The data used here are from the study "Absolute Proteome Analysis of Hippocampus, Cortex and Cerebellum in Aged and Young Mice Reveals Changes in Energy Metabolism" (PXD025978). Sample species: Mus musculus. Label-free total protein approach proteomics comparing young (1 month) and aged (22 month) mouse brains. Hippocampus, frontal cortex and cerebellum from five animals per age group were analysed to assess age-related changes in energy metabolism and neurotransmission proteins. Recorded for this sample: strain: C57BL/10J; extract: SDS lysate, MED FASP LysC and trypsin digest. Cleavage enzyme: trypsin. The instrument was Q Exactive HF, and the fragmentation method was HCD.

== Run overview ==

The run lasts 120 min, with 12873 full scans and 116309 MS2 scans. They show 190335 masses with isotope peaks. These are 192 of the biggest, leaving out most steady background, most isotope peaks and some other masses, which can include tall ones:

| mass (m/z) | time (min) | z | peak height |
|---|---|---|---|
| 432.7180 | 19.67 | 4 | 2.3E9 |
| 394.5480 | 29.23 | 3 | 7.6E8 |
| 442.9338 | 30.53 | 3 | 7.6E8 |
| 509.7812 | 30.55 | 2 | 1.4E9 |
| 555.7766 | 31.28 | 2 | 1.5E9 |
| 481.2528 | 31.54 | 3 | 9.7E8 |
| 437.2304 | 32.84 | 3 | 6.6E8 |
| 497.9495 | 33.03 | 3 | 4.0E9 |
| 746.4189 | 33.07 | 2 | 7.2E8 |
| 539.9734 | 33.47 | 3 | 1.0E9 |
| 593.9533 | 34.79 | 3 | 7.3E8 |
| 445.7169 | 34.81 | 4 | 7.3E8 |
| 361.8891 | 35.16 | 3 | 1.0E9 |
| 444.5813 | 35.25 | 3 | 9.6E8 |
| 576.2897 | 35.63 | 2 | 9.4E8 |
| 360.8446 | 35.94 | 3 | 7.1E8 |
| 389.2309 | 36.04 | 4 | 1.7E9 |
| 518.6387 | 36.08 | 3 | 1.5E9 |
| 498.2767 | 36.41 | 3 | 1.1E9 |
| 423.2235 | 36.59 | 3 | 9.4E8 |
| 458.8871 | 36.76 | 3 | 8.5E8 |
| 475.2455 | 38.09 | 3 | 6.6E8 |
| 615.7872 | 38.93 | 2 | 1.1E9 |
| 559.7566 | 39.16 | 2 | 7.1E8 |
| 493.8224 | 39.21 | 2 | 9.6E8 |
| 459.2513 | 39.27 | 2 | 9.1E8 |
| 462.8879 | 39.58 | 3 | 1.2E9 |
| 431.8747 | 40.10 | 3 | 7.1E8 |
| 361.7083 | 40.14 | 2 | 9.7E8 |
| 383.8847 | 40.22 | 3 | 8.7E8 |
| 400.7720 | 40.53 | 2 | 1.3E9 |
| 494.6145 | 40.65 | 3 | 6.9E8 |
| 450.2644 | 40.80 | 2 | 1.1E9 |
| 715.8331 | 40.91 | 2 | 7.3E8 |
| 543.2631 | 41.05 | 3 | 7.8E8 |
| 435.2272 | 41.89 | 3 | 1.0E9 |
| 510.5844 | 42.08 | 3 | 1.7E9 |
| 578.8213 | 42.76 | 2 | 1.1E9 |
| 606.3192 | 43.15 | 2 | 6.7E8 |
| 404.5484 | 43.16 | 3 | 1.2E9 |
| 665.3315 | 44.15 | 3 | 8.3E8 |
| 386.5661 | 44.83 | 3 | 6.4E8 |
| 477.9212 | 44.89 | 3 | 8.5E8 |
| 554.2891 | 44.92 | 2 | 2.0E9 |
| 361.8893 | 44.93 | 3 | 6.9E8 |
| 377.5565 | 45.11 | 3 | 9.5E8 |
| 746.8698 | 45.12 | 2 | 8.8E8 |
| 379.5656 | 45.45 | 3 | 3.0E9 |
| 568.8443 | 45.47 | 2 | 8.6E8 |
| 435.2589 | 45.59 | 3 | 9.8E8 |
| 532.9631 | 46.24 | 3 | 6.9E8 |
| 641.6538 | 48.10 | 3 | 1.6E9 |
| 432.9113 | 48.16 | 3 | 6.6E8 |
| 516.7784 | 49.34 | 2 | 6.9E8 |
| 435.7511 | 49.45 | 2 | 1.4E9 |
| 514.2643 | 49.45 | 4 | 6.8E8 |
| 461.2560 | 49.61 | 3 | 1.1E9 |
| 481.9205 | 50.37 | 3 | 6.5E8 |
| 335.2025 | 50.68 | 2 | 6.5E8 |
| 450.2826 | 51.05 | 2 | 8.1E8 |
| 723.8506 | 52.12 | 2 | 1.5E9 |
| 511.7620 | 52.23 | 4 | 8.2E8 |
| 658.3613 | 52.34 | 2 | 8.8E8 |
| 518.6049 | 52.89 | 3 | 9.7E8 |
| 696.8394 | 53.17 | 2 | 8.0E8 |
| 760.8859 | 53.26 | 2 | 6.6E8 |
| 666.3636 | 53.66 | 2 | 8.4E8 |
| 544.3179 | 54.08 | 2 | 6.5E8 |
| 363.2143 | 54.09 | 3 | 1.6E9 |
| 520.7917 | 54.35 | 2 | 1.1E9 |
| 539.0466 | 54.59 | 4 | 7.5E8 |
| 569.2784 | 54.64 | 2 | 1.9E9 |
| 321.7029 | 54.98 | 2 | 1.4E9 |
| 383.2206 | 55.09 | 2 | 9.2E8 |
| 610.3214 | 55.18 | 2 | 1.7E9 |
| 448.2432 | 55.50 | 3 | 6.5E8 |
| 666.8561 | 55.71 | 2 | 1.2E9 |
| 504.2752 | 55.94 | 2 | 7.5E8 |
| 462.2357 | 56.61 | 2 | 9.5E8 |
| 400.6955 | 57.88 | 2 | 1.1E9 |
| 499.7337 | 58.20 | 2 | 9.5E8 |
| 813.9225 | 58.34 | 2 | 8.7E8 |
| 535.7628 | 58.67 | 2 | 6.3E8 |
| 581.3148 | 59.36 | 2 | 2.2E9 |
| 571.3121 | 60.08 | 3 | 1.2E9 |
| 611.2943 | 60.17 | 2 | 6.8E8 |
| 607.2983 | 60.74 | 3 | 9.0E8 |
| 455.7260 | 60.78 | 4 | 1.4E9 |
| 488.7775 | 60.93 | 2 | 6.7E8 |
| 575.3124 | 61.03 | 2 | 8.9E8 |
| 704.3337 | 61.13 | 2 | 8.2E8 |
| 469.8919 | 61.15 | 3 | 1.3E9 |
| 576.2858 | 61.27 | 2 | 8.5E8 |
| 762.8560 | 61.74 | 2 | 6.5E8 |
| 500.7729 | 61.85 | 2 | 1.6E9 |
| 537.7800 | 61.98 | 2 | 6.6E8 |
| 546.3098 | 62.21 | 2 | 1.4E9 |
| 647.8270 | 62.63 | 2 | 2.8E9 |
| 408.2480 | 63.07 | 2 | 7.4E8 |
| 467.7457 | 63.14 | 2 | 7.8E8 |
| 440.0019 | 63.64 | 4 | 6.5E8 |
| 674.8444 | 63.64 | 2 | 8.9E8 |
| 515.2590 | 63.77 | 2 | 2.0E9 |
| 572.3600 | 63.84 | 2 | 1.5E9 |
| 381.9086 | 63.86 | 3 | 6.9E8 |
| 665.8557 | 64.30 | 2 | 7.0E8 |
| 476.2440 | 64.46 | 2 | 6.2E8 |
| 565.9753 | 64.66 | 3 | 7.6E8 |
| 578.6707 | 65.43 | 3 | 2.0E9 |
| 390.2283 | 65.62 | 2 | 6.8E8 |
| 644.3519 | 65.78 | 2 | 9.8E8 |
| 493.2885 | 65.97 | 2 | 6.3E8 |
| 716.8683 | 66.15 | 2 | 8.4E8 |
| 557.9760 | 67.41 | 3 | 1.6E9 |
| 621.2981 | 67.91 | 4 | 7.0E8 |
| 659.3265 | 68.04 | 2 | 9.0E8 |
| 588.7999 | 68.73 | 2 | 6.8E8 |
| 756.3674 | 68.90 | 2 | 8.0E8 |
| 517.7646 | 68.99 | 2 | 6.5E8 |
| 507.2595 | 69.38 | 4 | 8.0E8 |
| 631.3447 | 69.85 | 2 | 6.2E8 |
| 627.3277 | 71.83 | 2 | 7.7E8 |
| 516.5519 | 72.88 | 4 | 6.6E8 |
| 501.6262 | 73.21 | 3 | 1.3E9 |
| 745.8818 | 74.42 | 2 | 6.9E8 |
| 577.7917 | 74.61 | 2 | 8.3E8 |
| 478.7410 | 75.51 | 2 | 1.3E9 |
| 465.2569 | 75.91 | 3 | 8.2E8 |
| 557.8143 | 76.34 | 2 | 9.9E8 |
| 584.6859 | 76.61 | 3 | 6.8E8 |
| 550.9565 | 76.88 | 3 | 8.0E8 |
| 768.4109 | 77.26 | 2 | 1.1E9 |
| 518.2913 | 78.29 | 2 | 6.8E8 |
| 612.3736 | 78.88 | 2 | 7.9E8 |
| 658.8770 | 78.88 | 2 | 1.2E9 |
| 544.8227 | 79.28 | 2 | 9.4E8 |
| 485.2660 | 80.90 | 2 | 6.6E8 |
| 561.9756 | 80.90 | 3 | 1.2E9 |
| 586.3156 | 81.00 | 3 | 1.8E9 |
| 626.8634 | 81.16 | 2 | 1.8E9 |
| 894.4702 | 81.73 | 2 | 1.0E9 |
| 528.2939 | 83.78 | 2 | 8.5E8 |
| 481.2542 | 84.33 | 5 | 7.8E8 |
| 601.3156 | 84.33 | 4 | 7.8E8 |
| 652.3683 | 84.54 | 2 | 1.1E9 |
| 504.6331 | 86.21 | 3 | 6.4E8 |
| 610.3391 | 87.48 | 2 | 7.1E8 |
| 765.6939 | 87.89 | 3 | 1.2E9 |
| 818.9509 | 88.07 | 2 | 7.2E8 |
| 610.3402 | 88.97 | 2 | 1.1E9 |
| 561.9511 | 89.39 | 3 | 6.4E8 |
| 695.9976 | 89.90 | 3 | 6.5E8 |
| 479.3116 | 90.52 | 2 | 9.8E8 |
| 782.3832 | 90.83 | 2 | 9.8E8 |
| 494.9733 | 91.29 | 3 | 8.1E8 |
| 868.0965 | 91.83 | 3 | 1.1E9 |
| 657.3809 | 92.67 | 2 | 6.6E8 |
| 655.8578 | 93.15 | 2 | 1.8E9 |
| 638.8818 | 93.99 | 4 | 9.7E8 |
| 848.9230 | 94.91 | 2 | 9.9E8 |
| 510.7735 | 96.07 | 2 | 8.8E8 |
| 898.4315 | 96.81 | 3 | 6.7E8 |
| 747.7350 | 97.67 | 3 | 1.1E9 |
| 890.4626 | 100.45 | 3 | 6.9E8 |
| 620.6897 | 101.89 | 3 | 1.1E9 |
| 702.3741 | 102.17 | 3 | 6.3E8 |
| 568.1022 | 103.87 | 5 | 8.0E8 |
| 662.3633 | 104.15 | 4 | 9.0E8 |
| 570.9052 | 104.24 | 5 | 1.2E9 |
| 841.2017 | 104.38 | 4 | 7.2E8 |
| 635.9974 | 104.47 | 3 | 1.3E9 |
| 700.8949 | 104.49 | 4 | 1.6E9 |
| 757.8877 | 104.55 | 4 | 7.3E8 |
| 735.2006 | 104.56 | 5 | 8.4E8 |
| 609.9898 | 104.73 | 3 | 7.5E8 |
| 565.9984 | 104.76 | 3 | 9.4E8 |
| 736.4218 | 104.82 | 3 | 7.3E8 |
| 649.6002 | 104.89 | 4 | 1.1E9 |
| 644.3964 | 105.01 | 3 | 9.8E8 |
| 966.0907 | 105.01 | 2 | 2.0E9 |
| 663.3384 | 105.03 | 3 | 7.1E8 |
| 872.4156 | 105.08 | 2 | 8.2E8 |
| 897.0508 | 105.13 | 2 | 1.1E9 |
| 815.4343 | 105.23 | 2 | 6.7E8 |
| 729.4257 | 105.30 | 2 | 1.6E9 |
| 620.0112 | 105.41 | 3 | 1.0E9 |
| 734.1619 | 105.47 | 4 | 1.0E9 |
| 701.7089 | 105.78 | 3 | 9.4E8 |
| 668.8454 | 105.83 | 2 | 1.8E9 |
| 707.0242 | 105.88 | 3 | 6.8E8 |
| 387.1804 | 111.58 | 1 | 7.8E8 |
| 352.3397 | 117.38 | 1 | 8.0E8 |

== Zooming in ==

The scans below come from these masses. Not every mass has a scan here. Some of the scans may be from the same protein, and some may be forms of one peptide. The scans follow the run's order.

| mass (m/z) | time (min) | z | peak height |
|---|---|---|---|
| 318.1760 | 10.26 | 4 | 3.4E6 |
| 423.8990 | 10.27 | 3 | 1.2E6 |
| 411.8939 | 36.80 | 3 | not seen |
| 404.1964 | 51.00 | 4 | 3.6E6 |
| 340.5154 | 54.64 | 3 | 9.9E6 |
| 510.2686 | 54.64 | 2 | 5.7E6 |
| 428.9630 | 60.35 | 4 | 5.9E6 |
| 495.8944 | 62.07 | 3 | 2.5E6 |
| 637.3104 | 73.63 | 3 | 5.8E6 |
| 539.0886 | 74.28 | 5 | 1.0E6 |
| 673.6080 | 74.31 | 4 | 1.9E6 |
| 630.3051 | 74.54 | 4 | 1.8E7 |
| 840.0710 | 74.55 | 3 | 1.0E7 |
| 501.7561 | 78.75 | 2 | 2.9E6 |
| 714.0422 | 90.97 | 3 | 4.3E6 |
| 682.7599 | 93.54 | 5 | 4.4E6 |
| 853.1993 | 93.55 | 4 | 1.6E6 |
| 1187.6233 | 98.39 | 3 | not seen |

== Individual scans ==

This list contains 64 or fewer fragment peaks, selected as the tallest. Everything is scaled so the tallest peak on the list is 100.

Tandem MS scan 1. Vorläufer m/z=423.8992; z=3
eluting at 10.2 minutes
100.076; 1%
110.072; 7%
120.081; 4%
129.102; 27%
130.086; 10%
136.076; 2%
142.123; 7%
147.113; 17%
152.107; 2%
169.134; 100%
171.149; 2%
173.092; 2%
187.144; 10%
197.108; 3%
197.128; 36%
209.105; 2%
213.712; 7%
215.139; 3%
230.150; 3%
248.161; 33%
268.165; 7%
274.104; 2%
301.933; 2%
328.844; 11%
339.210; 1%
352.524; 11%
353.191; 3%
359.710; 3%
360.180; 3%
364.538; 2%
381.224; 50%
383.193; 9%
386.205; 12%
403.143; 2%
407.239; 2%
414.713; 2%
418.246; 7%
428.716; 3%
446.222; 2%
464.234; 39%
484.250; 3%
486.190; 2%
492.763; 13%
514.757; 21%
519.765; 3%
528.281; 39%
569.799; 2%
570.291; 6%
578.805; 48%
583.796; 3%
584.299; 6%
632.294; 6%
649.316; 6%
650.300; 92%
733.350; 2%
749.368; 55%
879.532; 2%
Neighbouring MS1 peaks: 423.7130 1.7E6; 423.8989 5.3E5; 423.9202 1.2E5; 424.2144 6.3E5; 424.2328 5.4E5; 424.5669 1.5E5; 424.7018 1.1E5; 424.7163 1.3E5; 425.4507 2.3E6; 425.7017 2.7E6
Proposed sequence: LTAHEGCRVRK
P(correct): 0.90
Protein: Lethal(2) giant larvae protein homolog 1 (Llgl1, Q80Y17)
Peak identities:
110.07	imm(H)
129.10	y1-H2O
130.09	y1-NH3
147.11	y1
187.14	a2
197.13	b2-H2O
215.14	b2
268.17	b3-H2O
328.84	y8+++
352.52	y9+++
359.71	y6++
386.21	y10+++
484.25	b9++
492.76	y8++
519.77	y9-NH3++
528.28	y9++
569.80	y10-H2O++
570.29	y10-NH3++
578.81	y10++

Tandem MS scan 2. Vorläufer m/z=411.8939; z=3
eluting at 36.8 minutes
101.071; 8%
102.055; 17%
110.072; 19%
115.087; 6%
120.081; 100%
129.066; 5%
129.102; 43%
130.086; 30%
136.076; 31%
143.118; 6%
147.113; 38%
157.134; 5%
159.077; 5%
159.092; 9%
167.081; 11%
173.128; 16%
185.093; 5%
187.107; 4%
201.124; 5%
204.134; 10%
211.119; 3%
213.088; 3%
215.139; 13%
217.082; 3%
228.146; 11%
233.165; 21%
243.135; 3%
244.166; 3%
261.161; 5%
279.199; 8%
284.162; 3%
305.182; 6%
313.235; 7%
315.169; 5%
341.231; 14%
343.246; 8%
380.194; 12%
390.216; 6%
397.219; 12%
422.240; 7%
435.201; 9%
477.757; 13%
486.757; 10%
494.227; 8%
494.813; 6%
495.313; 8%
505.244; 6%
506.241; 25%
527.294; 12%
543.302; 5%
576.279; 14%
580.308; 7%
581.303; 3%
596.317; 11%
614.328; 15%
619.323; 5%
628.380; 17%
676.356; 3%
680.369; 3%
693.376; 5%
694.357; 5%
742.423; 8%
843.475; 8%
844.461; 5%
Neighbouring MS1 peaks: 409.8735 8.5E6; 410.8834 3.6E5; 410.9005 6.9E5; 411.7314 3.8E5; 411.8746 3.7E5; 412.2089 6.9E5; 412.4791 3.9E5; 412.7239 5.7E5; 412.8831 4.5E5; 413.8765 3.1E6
Proposed sequence: no reliable match

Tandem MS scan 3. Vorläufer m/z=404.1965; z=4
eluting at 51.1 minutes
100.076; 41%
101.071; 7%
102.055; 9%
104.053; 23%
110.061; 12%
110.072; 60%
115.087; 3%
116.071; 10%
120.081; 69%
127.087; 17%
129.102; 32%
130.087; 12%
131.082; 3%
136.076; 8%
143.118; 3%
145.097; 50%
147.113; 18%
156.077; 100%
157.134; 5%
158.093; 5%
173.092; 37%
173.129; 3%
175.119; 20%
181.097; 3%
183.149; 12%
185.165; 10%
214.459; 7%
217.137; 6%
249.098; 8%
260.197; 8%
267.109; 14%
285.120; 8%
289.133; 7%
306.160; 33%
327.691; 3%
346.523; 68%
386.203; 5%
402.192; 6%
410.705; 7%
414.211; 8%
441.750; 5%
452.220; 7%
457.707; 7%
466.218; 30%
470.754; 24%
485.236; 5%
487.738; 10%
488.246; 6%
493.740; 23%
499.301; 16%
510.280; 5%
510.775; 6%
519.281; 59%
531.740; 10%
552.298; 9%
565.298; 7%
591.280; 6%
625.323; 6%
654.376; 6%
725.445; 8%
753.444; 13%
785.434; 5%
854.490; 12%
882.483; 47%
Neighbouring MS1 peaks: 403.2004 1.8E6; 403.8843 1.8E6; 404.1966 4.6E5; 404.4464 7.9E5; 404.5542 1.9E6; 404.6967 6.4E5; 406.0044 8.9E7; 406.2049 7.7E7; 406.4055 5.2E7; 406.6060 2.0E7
Proposed sequence: KEEEMRQMFVMR
P(correct): 0.90
Protein: Septin-11 (Septin11, Q8C1B7)
Peak identities:
101.07	imm(Q)
102.06	imm(E)
104.05	imm(M)
120.08	imm(F)
158.09	y1-NH3
175.12	y1
289.13	y2-NH3
306.16	y2
402.19	b6++
457.71	b7-NH3++
466.22	b7++
531.74	b8++
552.30	y4

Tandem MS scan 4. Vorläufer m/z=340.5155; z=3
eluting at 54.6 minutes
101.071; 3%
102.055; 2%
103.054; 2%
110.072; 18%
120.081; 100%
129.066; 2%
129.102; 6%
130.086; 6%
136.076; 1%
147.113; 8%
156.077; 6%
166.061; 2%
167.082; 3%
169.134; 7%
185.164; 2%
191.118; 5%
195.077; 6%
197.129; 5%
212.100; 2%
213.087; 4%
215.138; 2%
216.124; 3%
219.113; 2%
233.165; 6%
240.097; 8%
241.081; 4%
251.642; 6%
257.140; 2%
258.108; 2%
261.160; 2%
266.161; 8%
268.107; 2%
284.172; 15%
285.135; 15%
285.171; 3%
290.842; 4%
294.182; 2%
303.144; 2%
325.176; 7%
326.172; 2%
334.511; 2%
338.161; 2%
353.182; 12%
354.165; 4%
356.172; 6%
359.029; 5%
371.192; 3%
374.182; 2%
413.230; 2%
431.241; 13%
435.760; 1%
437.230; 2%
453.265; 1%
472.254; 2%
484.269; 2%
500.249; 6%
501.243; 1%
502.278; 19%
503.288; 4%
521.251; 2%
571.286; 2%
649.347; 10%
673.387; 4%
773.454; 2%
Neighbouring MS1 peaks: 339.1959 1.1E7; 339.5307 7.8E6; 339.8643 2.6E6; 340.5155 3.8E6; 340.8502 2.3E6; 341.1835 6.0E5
Proposed sequence: QELFAFHK
P(correct): 0.99
Protein: Lethal(2) giant larvae protein homolog 1 (Llgl1, Q80Y17)
Peak identities:
101.07	a1
102.06	imm(E)
110.07	imm(H)
120.08	imm(F)
129.10	y1-H2O
130.09	y1-NH3
147.11	y1
191.12	internal FA-CO
216.12	y3++
219.11	internal FA
233.17	internal LF-CO
240.10	b2-H2O
241.08	b2-NH3
251.64	y4++
257.14	internal FH-CO
258.11	b2
261.16	internal LF
266.16	y2-H2O
284.17	y2
285.14	internal FH
325.18	y5++
334.51	prec-H2O+++
353.18	b3-H2O
354.17	b3-NH3
356.17	internal AFH
371.19	b3
413.23	y3-H2O
431.24	y3
484.27	y4-H2O
500.25	b4-H2O
502.28	y4
571.29	b5-H2O
649.35	y5

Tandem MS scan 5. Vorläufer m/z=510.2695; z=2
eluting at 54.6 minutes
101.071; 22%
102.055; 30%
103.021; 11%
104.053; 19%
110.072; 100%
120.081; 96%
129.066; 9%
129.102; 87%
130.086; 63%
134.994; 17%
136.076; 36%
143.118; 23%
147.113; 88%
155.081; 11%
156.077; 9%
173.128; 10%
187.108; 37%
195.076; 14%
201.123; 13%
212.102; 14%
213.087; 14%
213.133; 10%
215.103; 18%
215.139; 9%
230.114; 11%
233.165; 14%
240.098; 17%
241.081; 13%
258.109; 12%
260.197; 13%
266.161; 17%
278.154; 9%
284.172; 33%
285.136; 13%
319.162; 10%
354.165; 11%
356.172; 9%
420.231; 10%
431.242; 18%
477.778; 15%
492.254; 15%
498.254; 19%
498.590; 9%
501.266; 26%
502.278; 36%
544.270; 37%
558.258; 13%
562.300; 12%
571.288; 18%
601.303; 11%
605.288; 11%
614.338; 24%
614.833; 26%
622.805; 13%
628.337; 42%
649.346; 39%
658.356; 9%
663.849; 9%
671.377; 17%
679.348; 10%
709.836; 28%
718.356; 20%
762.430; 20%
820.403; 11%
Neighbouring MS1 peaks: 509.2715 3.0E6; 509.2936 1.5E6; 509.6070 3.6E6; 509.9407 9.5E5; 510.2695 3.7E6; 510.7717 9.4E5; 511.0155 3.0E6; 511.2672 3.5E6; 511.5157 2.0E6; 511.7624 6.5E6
Same neutral mass as scan 4, in a different charge state and at about the same time. Recurring here: scan 4's b2, y1, y2, y3, y4 and y5.
Proposed sequence: QELFAFHK
P(correct): 0.99
Protein: Lethal(2) giant larvae protein homolog 1 (Llgl1, Q80Y17)
Peak identities:
101.07	a1
102.06	imm(E)
110.07	imm(H)
120.08	imm(F)
129.10	y1-H2O
130.09	y1-NH3
147.11	y1
230.11	a2
240.10	b2-H2O
241.08	b2-NH3
258.11	b2
266.16	y2-H2O
284.17	y2
285.14	internal FH
354.17	b3-NH3
356.17	internal AFH
431.24	y3
501.27	prec-H2O++
502.28	y4
571.29	b5-H2O
649.35	y5
718.36	b6-H2O
762.43	y6

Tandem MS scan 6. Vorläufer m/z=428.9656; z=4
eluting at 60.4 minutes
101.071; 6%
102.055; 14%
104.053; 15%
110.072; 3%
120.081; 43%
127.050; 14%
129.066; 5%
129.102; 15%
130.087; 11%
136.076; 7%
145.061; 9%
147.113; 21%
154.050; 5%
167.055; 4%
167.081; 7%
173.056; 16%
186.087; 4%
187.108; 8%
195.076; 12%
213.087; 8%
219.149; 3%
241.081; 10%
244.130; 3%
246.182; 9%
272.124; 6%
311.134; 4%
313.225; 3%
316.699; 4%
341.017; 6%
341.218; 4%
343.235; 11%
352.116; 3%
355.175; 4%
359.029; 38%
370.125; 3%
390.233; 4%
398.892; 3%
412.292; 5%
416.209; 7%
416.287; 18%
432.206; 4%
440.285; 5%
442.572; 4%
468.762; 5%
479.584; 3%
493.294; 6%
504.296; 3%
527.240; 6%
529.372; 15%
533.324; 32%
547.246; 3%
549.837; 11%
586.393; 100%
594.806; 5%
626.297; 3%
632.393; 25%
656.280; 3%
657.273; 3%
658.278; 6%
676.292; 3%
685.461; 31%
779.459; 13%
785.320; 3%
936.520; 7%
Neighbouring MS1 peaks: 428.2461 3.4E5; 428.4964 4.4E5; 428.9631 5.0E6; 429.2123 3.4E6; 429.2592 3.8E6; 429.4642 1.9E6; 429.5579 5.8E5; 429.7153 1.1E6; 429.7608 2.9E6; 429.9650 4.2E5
Proposed sequence: EEEMRQMFVMRVK
P(correct): 0.99
Protein: Septin-11 (Septin11, Q8C1B7)
Peak identities:
101.07	imm(Q)
102.06	a1
104.05	imm(M)
120.08	imm(F)
129.10	y1-H2O
130.09	y1-NH3
147.11	y1
241.08	b2-H2O
246.18	y2
316.70	y5++
370.13	b3-H2O
390.23	y6++
398.89	y9+++
416.21	internal MRQ
442.57	y10+++
533.32	y4
547.25	internal MRQM
632.39	y5
656.28	b10++
657.27	b5-H2O
779.46	y6
785.32	b6-H2O

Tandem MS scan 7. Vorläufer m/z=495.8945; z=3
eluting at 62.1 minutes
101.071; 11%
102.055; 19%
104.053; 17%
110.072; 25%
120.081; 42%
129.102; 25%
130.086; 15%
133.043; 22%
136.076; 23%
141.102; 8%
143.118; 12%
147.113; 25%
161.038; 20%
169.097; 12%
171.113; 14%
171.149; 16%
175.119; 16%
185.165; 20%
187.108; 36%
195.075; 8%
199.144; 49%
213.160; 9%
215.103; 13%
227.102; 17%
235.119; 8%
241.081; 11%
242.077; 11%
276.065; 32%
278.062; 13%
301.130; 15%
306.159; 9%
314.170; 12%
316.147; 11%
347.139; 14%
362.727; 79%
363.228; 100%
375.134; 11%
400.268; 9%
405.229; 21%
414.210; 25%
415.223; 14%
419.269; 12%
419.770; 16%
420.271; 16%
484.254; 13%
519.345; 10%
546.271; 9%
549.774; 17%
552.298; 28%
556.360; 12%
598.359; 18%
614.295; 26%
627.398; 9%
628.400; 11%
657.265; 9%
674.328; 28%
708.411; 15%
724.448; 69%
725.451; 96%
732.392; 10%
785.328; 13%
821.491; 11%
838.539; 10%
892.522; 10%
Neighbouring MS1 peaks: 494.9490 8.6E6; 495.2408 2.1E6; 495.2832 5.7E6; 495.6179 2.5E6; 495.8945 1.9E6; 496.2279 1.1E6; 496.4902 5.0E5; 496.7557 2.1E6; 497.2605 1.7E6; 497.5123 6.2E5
Compared with scan 3, the neutral mass is about 128.10 Da lighter. Recurring here: that scan's y1, y2 and y4.
Proposed sequence: EEEMRQMFVMR
P(correct): 0.99
Protein: Septin-11 (Septin11, Q8C1B7)
Peak identities:
101.07	imm(Q)
102.06	a1
104.05	imm(M)
120.08	imm(F)
175.12	y1
241.08	b2-H2O
306.16	y2
405.23	y3
484.25	y7++
549.77	y8++
552.30	y4
614.30	y9++
657.27	b5-H2O
785.33	b6-H2O

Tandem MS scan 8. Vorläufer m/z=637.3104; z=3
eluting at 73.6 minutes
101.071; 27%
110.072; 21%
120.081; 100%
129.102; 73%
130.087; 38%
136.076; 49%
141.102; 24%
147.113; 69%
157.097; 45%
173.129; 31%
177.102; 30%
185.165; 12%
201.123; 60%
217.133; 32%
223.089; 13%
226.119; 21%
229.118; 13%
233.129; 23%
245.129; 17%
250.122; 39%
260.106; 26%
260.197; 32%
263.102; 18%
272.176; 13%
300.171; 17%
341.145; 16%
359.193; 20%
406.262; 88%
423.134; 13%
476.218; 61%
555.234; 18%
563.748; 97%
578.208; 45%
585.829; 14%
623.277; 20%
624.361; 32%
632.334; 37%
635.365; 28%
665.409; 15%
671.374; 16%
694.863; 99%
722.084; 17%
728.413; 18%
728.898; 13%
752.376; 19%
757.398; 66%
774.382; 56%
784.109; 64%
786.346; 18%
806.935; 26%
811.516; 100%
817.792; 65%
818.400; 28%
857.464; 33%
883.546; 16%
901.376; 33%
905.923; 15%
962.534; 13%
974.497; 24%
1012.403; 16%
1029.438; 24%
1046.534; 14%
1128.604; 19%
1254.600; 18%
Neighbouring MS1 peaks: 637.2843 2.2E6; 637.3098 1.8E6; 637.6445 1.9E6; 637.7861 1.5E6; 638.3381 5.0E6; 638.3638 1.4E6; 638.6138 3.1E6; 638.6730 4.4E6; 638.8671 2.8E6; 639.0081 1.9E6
Proposed sequence: VGCFDPYSDDPRLGIQK
P(correct): 0.98
Protein: Lethal(2) giant larvae protein homolog 1 (Llgl1, Q80Y17)
Peak identities:
101.07	imm(Q)
120.08	imm(F)
129.10	a2
130.09	y1-NH3
136.08	imm(Y)
147.11	y1
157.10	b2
260.11	b3
406.26	y7++
423.13	internal GCFD
578.21	internal PYSDD
665.41	internal PRLGIQ
694.86	y12++
752.38	y13++
811.52	y7
905.92	y16++
1128.60	y10
Apparently also in the isolation window: FPQDYFPECK/2 at m/z 637.28, with b2 245.13, y2 250.12, y4 476.22, y6 786.35, y7 901.38, y8 1029.44

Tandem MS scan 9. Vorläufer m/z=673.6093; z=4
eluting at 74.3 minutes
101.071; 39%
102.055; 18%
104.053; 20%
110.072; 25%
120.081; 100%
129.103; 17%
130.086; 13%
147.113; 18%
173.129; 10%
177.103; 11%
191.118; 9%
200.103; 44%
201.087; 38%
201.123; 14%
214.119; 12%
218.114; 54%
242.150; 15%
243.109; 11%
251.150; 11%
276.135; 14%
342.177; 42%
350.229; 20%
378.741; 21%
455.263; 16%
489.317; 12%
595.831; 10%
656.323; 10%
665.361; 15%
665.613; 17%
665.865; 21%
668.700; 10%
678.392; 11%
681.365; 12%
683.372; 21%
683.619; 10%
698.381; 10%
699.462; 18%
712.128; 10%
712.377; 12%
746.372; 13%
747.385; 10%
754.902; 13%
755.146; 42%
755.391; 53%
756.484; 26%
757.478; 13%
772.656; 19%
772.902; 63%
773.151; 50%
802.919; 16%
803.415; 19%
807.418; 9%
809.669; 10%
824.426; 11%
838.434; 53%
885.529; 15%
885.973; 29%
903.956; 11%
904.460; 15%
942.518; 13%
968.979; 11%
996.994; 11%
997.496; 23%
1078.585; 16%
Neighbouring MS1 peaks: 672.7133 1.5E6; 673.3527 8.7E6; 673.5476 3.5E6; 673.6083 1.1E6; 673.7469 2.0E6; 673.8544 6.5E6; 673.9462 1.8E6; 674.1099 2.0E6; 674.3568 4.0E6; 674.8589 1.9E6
Proposed sequence: SPVLARCTLHPNDSLAMEGPLSRVK
P(correct): 0.90
Protein: Lethal(2) giant larvae protein homolog 1 (Llgl1, Q80Y17)
Peak identities:
102.06	imm(E)
104.05	imm(M)
110.07	imm(H)
129.10	y1-H2O
130.09	y1-NH3
147.11	y1
350.23	y6++
378.74	y7++
489.32	y4
699.46	y6
746.37	b14++
756.48	y7
802.92	b15++
803.42	y22+++
807.42	y15++
838.43	b16++
885.53	y8
903.96	b17++
904.46	b17++ iso1
996.99	b19++
997.50	b19++ iso1
1078.59	b10

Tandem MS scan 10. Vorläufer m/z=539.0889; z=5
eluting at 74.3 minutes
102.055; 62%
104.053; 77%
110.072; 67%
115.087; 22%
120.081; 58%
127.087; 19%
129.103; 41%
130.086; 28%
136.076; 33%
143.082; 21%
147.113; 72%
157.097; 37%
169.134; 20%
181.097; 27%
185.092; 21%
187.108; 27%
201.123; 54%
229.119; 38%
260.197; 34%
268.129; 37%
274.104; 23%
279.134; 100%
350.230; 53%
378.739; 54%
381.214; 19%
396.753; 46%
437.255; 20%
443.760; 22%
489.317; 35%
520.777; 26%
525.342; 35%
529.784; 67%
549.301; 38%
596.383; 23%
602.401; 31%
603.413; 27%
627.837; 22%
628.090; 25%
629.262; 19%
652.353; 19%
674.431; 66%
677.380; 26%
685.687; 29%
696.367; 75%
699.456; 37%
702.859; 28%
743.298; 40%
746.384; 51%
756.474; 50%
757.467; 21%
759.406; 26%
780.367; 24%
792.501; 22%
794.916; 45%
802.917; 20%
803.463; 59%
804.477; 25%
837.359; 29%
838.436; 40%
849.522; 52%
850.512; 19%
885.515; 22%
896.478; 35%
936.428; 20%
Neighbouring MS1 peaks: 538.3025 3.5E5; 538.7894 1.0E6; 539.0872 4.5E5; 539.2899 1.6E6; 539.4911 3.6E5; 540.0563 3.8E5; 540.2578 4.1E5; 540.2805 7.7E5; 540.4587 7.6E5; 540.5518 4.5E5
The same neutral mass as scan 9, at another charge and at about the same time. Recurring here: scan 9's b16++, y1, y4, y6, y6++, y7, y7++ and y8.
Proposed sequence: SPVLARCTLHPNDSLAMEGPLSRVK
P(correct): 0.90
Protein: Lethal(2) giant larvae protein homolog 1 (Llgl1, Q80Y17)
Peak identities:
102.06	imm(E)
104.05	imm(M)
110.07	imm(H)
129.10	y1-H2O
130.09	y1-NH3
147.11	y1
157.10	a2
185.09	b2
350.23	y6++
378.74	y7++
489.32	y4
602.40	y5
699.46	y6
702.86	b13++
746.38	b14++
756.47	y7
802.92	b15++
838.44	b16++
885.52	y8

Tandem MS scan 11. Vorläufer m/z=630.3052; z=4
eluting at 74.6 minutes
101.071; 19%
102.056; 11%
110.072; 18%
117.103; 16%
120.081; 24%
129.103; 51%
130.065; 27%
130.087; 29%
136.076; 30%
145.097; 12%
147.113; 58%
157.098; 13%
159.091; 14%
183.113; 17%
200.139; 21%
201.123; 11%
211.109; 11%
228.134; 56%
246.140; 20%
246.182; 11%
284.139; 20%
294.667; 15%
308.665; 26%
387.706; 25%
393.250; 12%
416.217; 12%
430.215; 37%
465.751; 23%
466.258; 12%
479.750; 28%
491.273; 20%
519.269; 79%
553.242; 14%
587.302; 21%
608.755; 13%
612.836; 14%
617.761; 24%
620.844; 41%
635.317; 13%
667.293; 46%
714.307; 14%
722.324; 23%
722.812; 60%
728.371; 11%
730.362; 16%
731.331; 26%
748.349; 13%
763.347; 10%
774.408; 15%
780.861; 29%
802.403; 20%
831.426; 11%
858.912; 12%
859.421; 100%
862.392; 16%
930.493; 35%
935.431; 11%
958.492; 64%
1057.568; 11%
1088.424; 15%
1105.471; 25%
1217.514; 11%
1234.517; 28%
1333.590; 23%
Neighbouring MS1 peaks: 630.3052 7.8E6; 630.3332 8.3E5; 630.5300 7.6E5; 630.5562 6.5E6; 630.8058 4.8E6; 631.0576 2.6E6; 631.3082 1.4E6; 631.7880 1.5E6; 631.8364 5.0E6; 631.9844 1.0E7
Proposed sequence: ARQYPWGVVQVENENHCDFVK
P(correct): 0.99
Protein: Septin-11 (Septin11, Q8C1B7) (or a close relative)
Peak identities:
101.07	imm(Q)
102.06	imm(E)
110.07	imm(H)
120.08	imm(F)
129.10	y1-H2O
130.09	y1-NH3
136.08	imm(Y)
147.11	y1
157.10	internal GV
159.09	imm(W)
200.14	internal VQ-CO
228.13	internal VQ
246.18	y2
284.14	internal PW
308.67	b5++
393.25	y3
430.22	b7++
479.75	b8++
491.27	a4
519.27	b4
553.24	y9++
608.76	y10-H2O++
617.76	y10++
667.29	y11++
722.32	y12-H2O++
722.81	y12-NH3++
731.33	y12++
748.35	y6
774.41	a6
780.86	y13++
802.40	b6
831.43	a7
858.91	y15++
859.42	b7
862.39	y7
930.49	a8
958.49	b8
1057.57	b9
1105.47	y9
1234.52	y10
1333.59	y11

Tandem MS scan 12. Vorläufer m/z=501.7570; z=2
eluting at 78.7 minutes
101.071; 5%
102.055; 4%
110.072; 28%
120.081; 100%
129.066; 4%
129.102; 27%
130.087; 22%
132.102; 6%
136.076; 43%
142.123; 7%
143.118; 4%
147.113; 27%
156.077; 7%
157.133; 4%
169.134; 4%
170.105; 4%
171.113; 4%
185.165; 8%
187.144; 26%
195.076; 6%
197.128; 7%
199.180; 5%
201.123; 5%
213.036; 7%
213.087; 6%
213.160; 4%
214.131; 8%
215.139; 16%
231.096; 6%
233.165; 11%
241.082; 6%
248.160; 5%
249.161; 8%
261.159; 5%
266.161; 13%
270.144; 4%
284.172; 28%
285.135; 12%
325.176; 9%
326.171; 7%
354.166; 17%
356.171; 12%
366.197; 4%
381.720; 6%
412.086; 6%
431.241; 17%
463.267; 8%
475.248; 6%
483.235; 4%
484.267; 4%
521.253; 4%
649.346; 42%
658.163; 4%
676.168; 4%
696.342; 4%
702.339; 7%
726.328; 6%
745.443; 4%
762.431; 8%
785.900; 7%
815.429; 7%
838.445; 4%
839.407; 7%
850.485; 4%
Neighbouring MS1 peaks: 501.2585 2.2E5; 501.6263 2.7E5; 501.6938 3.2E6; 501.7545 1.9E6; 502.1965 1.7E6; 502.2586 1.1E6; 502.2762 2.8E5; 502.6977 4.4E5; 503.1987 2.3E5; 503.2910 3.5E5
Compared with scan 5, this peptide measures about 17.02 Da lighter. Recurring here: scan 5's y1, y2, y3, y5 and y6. Shifted by that mass: scan 5's b2 to 241.08.
Proposed sequence: (-17.03)-QELFAFHK
P(correct): 0.99
Protein: Lethal(2) giant larvae protein homolog 1 (Llgl1, Q80Y17)
Peak identities:
101.07	imm(Q)
102.06	imm(E)
110.07	imm(H)
120.08	imm(F)
129.10	y1-H2O
130.09	y1-NH3
147.11	y1
213.09	a2
233.17	internal LF-CO
241.08	b2
261.16	internal LF
266.16	y2-H2O
284.17	y2
285.14	internal FH
325.18	y5++
326.17	a3
354.17	b3
356.17	internal AFH
381.72	y6++
431.24	y3
484.27	y4-H2O
649.35	y5
762.43	y6

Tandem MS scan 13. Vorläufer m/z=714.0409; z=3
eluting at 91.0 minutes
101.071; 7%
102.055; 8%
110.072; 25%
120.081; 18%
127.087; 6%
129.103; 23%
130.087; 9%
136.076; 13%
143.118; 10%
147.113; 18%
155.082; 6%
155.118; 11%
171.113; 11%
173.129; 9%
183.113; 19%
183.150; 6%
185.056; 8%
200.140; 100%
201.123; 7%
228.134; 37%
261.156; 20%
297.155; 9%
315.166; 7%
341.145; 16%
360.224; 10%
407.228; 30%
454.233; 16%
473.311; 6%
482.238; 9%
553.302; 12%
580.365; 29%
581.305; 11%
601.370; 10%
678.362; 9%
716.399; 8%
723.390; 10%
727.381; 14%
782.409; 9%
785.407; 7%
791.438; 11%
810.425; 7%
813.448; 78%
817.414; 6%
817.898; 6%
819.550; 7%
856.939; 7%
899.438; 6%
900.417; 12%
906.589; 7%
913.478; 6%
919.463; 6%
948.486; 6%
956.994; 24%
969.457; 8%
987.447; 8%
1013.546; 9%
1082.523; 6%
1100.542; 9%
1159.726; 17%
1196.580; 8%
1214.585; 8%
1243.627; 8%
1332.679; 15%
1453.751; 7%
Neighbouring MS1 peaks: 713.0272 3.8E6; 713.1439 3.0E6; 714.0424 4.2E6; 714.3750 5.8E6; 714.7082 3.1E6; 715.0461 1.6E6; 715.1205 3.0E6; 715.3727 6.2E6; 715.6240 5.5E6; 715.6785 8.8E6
Proposed sequence: NLSLSGHVGFDSLPDQLVNK
P(correct): 0.99
Protein: Septin-11 (Septin11, Q8C1B7)
Peak identities:
101.07	imm(Q)
110.07	imm(H)
120.08	imm(F)
129.10	y1-H2O
130.09	y1-NH3
147.11	y1
173.13	internal LS-CO
183.11	internal LS-H2O
200.14	a2
201.12	internal LS
228.13	b2
261.16	y2
297.16	b3-H2O
315.17	b3
341.15	internal PDQ
360.22	y3
407.23	y7++
454.23	internal LPDQ
473.31	y4
553.30	internal PDQLV
601.37	y5
716.40	y6
813.45	y7
856.94	y16++
913.48	y17++
948.49	y18-NH3++
956.99	y18++
1196.58	b12-H2O
1214.59	b12
1332.68	y12

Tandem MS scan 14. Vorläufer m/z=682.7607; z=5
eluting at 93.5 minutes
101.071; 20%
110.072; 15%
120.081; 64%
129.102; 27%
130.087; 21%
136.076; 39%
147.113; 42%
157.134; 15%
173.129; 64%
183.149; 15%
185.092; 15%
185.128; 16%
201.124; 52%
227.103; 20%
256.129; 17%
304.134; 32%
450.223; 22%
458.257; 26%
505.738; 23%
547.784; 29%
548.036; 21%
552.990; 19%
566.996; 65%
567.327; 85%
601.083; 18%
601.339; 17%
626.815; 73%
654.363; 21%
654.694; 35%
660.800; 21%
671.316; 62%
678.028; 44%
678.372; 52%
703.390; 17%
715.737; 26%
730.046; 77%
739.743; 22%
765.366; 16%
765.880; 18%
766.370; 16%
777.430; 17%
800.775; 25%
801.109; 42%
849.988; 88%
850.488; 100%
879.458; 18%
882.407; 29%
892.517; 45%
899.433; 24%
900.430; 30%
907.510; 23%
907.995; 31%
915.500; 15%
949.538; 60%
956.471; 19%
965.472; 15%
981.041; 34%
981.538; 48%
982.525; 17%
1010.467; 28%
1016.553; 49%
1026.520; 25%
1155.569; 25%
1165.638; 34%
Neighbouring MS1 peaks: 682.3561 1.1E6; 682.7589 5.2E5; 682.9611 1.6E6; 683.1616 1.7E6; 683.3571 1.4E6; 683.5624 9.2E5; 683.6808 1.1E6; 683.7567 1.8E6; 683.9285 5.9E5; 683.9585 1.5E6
Proposed sequence: TVEHGFPNQPSALAFDPELRIMAIGTRSGAVK
P(correct): 0.90
Protein: Lethal(2) giant larvae protein homolog 1 (Llgl1, Q80Y17)
Peak identities:
101.07	imm(Q)
110.07	imm(H)
120.08	imm(F)
129.10	y1-H2O
130.09	y1-NH3
147.11	y1
173.13	a2
201.12	b2
256.13	internal PSA
505.74	b9++
567.00	y16+++
567.33	y16+++ iso1
654.36	y18+++
654.69	y18+++ iso1
671.32	b6
678.03	y19+++
715.74	y20+++
800.78	y23+++
801.11	y23+++ iso1
849.99	y16++
850.49	y16++ iso1
882.41	b8
907.51	y17++
981.04	y18++
981.54	y18++ iso1
1010.47	b9
1016.55	y19++

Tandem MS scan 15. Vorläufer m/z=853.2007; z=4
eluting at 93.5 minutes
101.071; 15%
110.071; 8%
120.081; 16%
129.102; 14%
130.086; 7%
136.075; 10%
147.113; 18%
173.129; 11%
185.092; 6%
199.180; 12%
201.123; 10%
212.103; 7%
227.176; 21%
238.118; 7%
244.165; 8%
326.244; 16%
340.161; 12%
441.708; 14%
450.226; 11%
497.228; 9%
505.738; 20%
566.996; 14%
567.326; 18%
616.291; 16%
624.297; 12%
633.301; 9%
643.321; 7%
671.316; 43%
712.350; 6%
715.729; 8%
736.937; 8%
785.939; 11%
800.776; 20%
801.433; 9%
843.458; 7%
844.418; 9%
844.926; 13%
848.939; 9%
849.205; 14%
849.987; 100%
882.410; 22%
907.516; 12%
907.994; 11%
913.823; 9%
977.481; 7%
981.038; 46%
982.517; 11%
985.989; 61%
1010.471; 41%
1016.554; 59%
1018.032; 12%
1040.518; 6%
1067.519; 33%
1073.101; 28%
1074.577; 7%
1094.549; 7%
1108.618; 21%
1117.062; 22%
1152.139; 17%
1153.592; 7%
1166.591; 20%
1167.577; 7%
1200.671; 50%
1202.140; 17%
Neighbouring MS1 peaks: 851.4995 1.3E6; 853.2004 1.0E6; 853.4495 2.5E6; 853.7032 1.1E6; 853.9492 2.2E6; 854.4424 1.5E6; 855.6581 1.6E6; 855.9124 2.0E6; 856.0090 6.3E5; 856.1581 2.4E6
Same neutral mass as scan 14, at another charge and at about the same time. The peaks in common include that scan's y1, y16++, y16+++, y17++, y18++, y19++, y20+++ and y23+++.
Proposed sequence: TVEHGFPNQPSALAFDPELRIMAIGTRSGAVK
P(correct): 0.90
Protein: Lethal(2) giant larvae protein homolog 1 (Llgl1, Q80Y17)
Peak identities:
101.07	imm(Q)
110.07	imm(H)
120.08	imm(F)
129.10	y1-H2O
130.09	y1-NH3
147.11	y1
173.13	a2
185.09	internal PS
201.12	b2
212.10	internal PN
340.16	internal PNQ
441.71	b8++
497.23	b9-NH3++
505.74	b9++
567.00	y16+++
567.33	y16+++ iso1
624.30	b12-H2O++
633.30	b12++
643.32	a6
671.32	b6
715.73	y20+++
736.94	y14++
800.78	y23+++
843.46	y24+++
848.94	prec-NH3++++
849.99	y16++
882.41	b8
907.52	y17++
913.82	y26+++
981.04	y18++
1010.47	b9
1016.55	y19++
1073.10	y20++
1108.62	y21++
1152.14	y22++
1200.67	y23++

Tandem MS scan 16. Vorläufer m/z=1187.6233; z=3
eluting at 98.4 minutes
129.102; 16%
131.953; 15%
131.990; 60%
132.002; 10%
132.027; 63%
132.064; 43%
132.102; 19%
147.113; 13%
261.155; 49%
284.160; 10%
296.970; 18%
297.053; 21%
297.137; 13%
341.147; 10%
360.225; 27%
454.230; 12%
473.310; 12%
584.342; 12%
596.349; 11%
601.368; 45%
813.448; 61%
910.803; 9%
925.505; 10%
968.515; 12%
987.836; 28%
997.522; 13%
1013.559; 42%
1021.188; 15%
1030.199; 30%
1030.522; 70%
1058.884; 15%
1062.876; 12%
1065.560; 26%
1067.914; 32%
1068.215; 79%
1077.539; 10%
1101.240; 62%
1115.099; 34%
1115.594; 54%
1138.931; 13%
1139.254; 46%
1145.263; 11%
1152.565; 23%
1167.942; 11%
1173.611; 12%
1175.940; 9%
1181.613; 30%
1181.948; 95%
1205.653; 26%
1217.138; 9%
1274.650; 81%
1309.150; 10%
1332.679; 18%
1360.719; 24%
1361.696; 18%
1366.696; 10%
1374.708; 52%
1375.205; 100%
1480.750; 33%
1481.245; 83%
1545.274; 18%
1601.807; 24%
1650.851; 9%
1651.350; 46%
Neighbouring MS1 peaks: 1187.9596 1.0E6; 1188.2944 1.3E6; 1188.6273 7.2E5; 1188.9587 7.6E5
Against scan 13, this peptide measures about 1420.75 Da heavier. The peaks in common include that scan's y1, y2, y3, y4, y5, y7 and y12.
Proposed sequence: (+42.01)-AVAVGRPSNEELRNLSLSGHVGFDSLPDQLVNK
P(correct): 0.90
Protein: Septin-11 (Septin11, Q8C1B7)
Peak identities:
129.10	y1-H2O
147.11	y1
261.16	y2
284.16	b3
341.15	internal PDQ
360.23	y3
454.23	internal LPDQ
473.31	y4
584.34	y5-NH3
596.35	b6
601.37	y5
813.45	y7
968.52	b18++
1013.56	y9
1065.56	b20++
1115.10	b21++
1115.59	b21++ iso1
1152.57	b11
1181.61	prec-H2O+++
1181.95	prec-NH3+++
1217.14	b23++
1274.65	b24++
1309.15	b25-H2O++
1332.68	y12
1374.71	b26++
1375.21	b26++ iso1
1480.75	b28++
1481.25	b28++ iso1
1650.85	b31++

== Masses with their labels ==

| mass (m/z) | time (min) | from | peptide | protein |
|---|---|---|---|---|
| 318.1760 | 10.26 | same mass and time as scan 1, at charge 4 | LTAHEGCRVRK | Llgl1 |
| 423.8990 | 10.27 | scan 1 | LTAHEGCRVRK | Llgl1 |
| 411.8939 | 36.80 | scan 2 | not assigned | - |
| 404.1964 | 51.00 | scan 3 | KEEEMRQMFVMR | Septin11 |
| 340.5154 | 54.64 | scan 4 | QELFAFHK | Llgl1 |
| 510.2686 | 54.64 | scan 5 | QELFAFHK | Llgl1 |
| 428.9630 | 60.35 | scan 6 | EEEMRQMFVMRVK | Septin11 |
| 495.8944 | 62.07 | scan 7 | EEEMRQMFVMR | Septin11 |
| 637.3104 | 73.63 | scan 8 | VGCFDPYSDDPRLGIQK | Llgl1 |
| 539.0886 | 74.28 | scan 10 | SPVLARCTLHPNDSLAMEGPLSRVK | Llgl1 |
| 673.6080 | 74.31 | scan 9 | SPVLARCTLHPNDSLAMEGPLSRVK | Llgl1 |
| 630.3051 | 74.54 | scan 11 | ARQYPWGVVQVENENHCDFVK | Septin11 (or a close relative) |
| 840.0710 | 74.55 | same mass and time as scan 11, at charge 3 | ARQYPWGVVQVENENHCDFVK | Septin11 (or a close relative) |
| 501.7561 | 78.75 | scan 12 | (-17.03)-QELFAFHK | Llgl1 |
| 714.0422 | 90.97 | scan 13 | NLSLSGHVGFDSLPDQLVNK | Septin11 |
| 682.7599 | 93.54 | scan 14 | TVEHGFPNQPSALAFDPELRIMAIGTRSGAVK | Llgl1 |
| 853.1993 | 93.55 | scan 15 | TVEHGFPNQPSALAFDPELRIMAIGTRSGAVK | Llgl1 |
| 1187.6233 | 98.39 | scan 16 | (+42.01)-AVAVGRPSNEELRNLSLSGHVGFDSLPDQLVNK | Septin11 |

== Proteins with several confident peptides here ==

- Scans 1, 4, 5, 8, 9, 10, 12, 14 and 15: 5 peptides of Lethal(2) giant larvae protein homolog 1 (Llgl1, Q80Y17). These scans cover residues 20-59, 502-518, 629-653 and 848-858 of its 1036 residues.
- Scans 3, 6, 7, 11, 13 and 16: 6 peptides of Septin-11 (Septin11, Q8C1B7). These scans cover residues 2-34, 252-272 and 337-350 of its 431 residues. 1 of the peptides could also come from a close relative.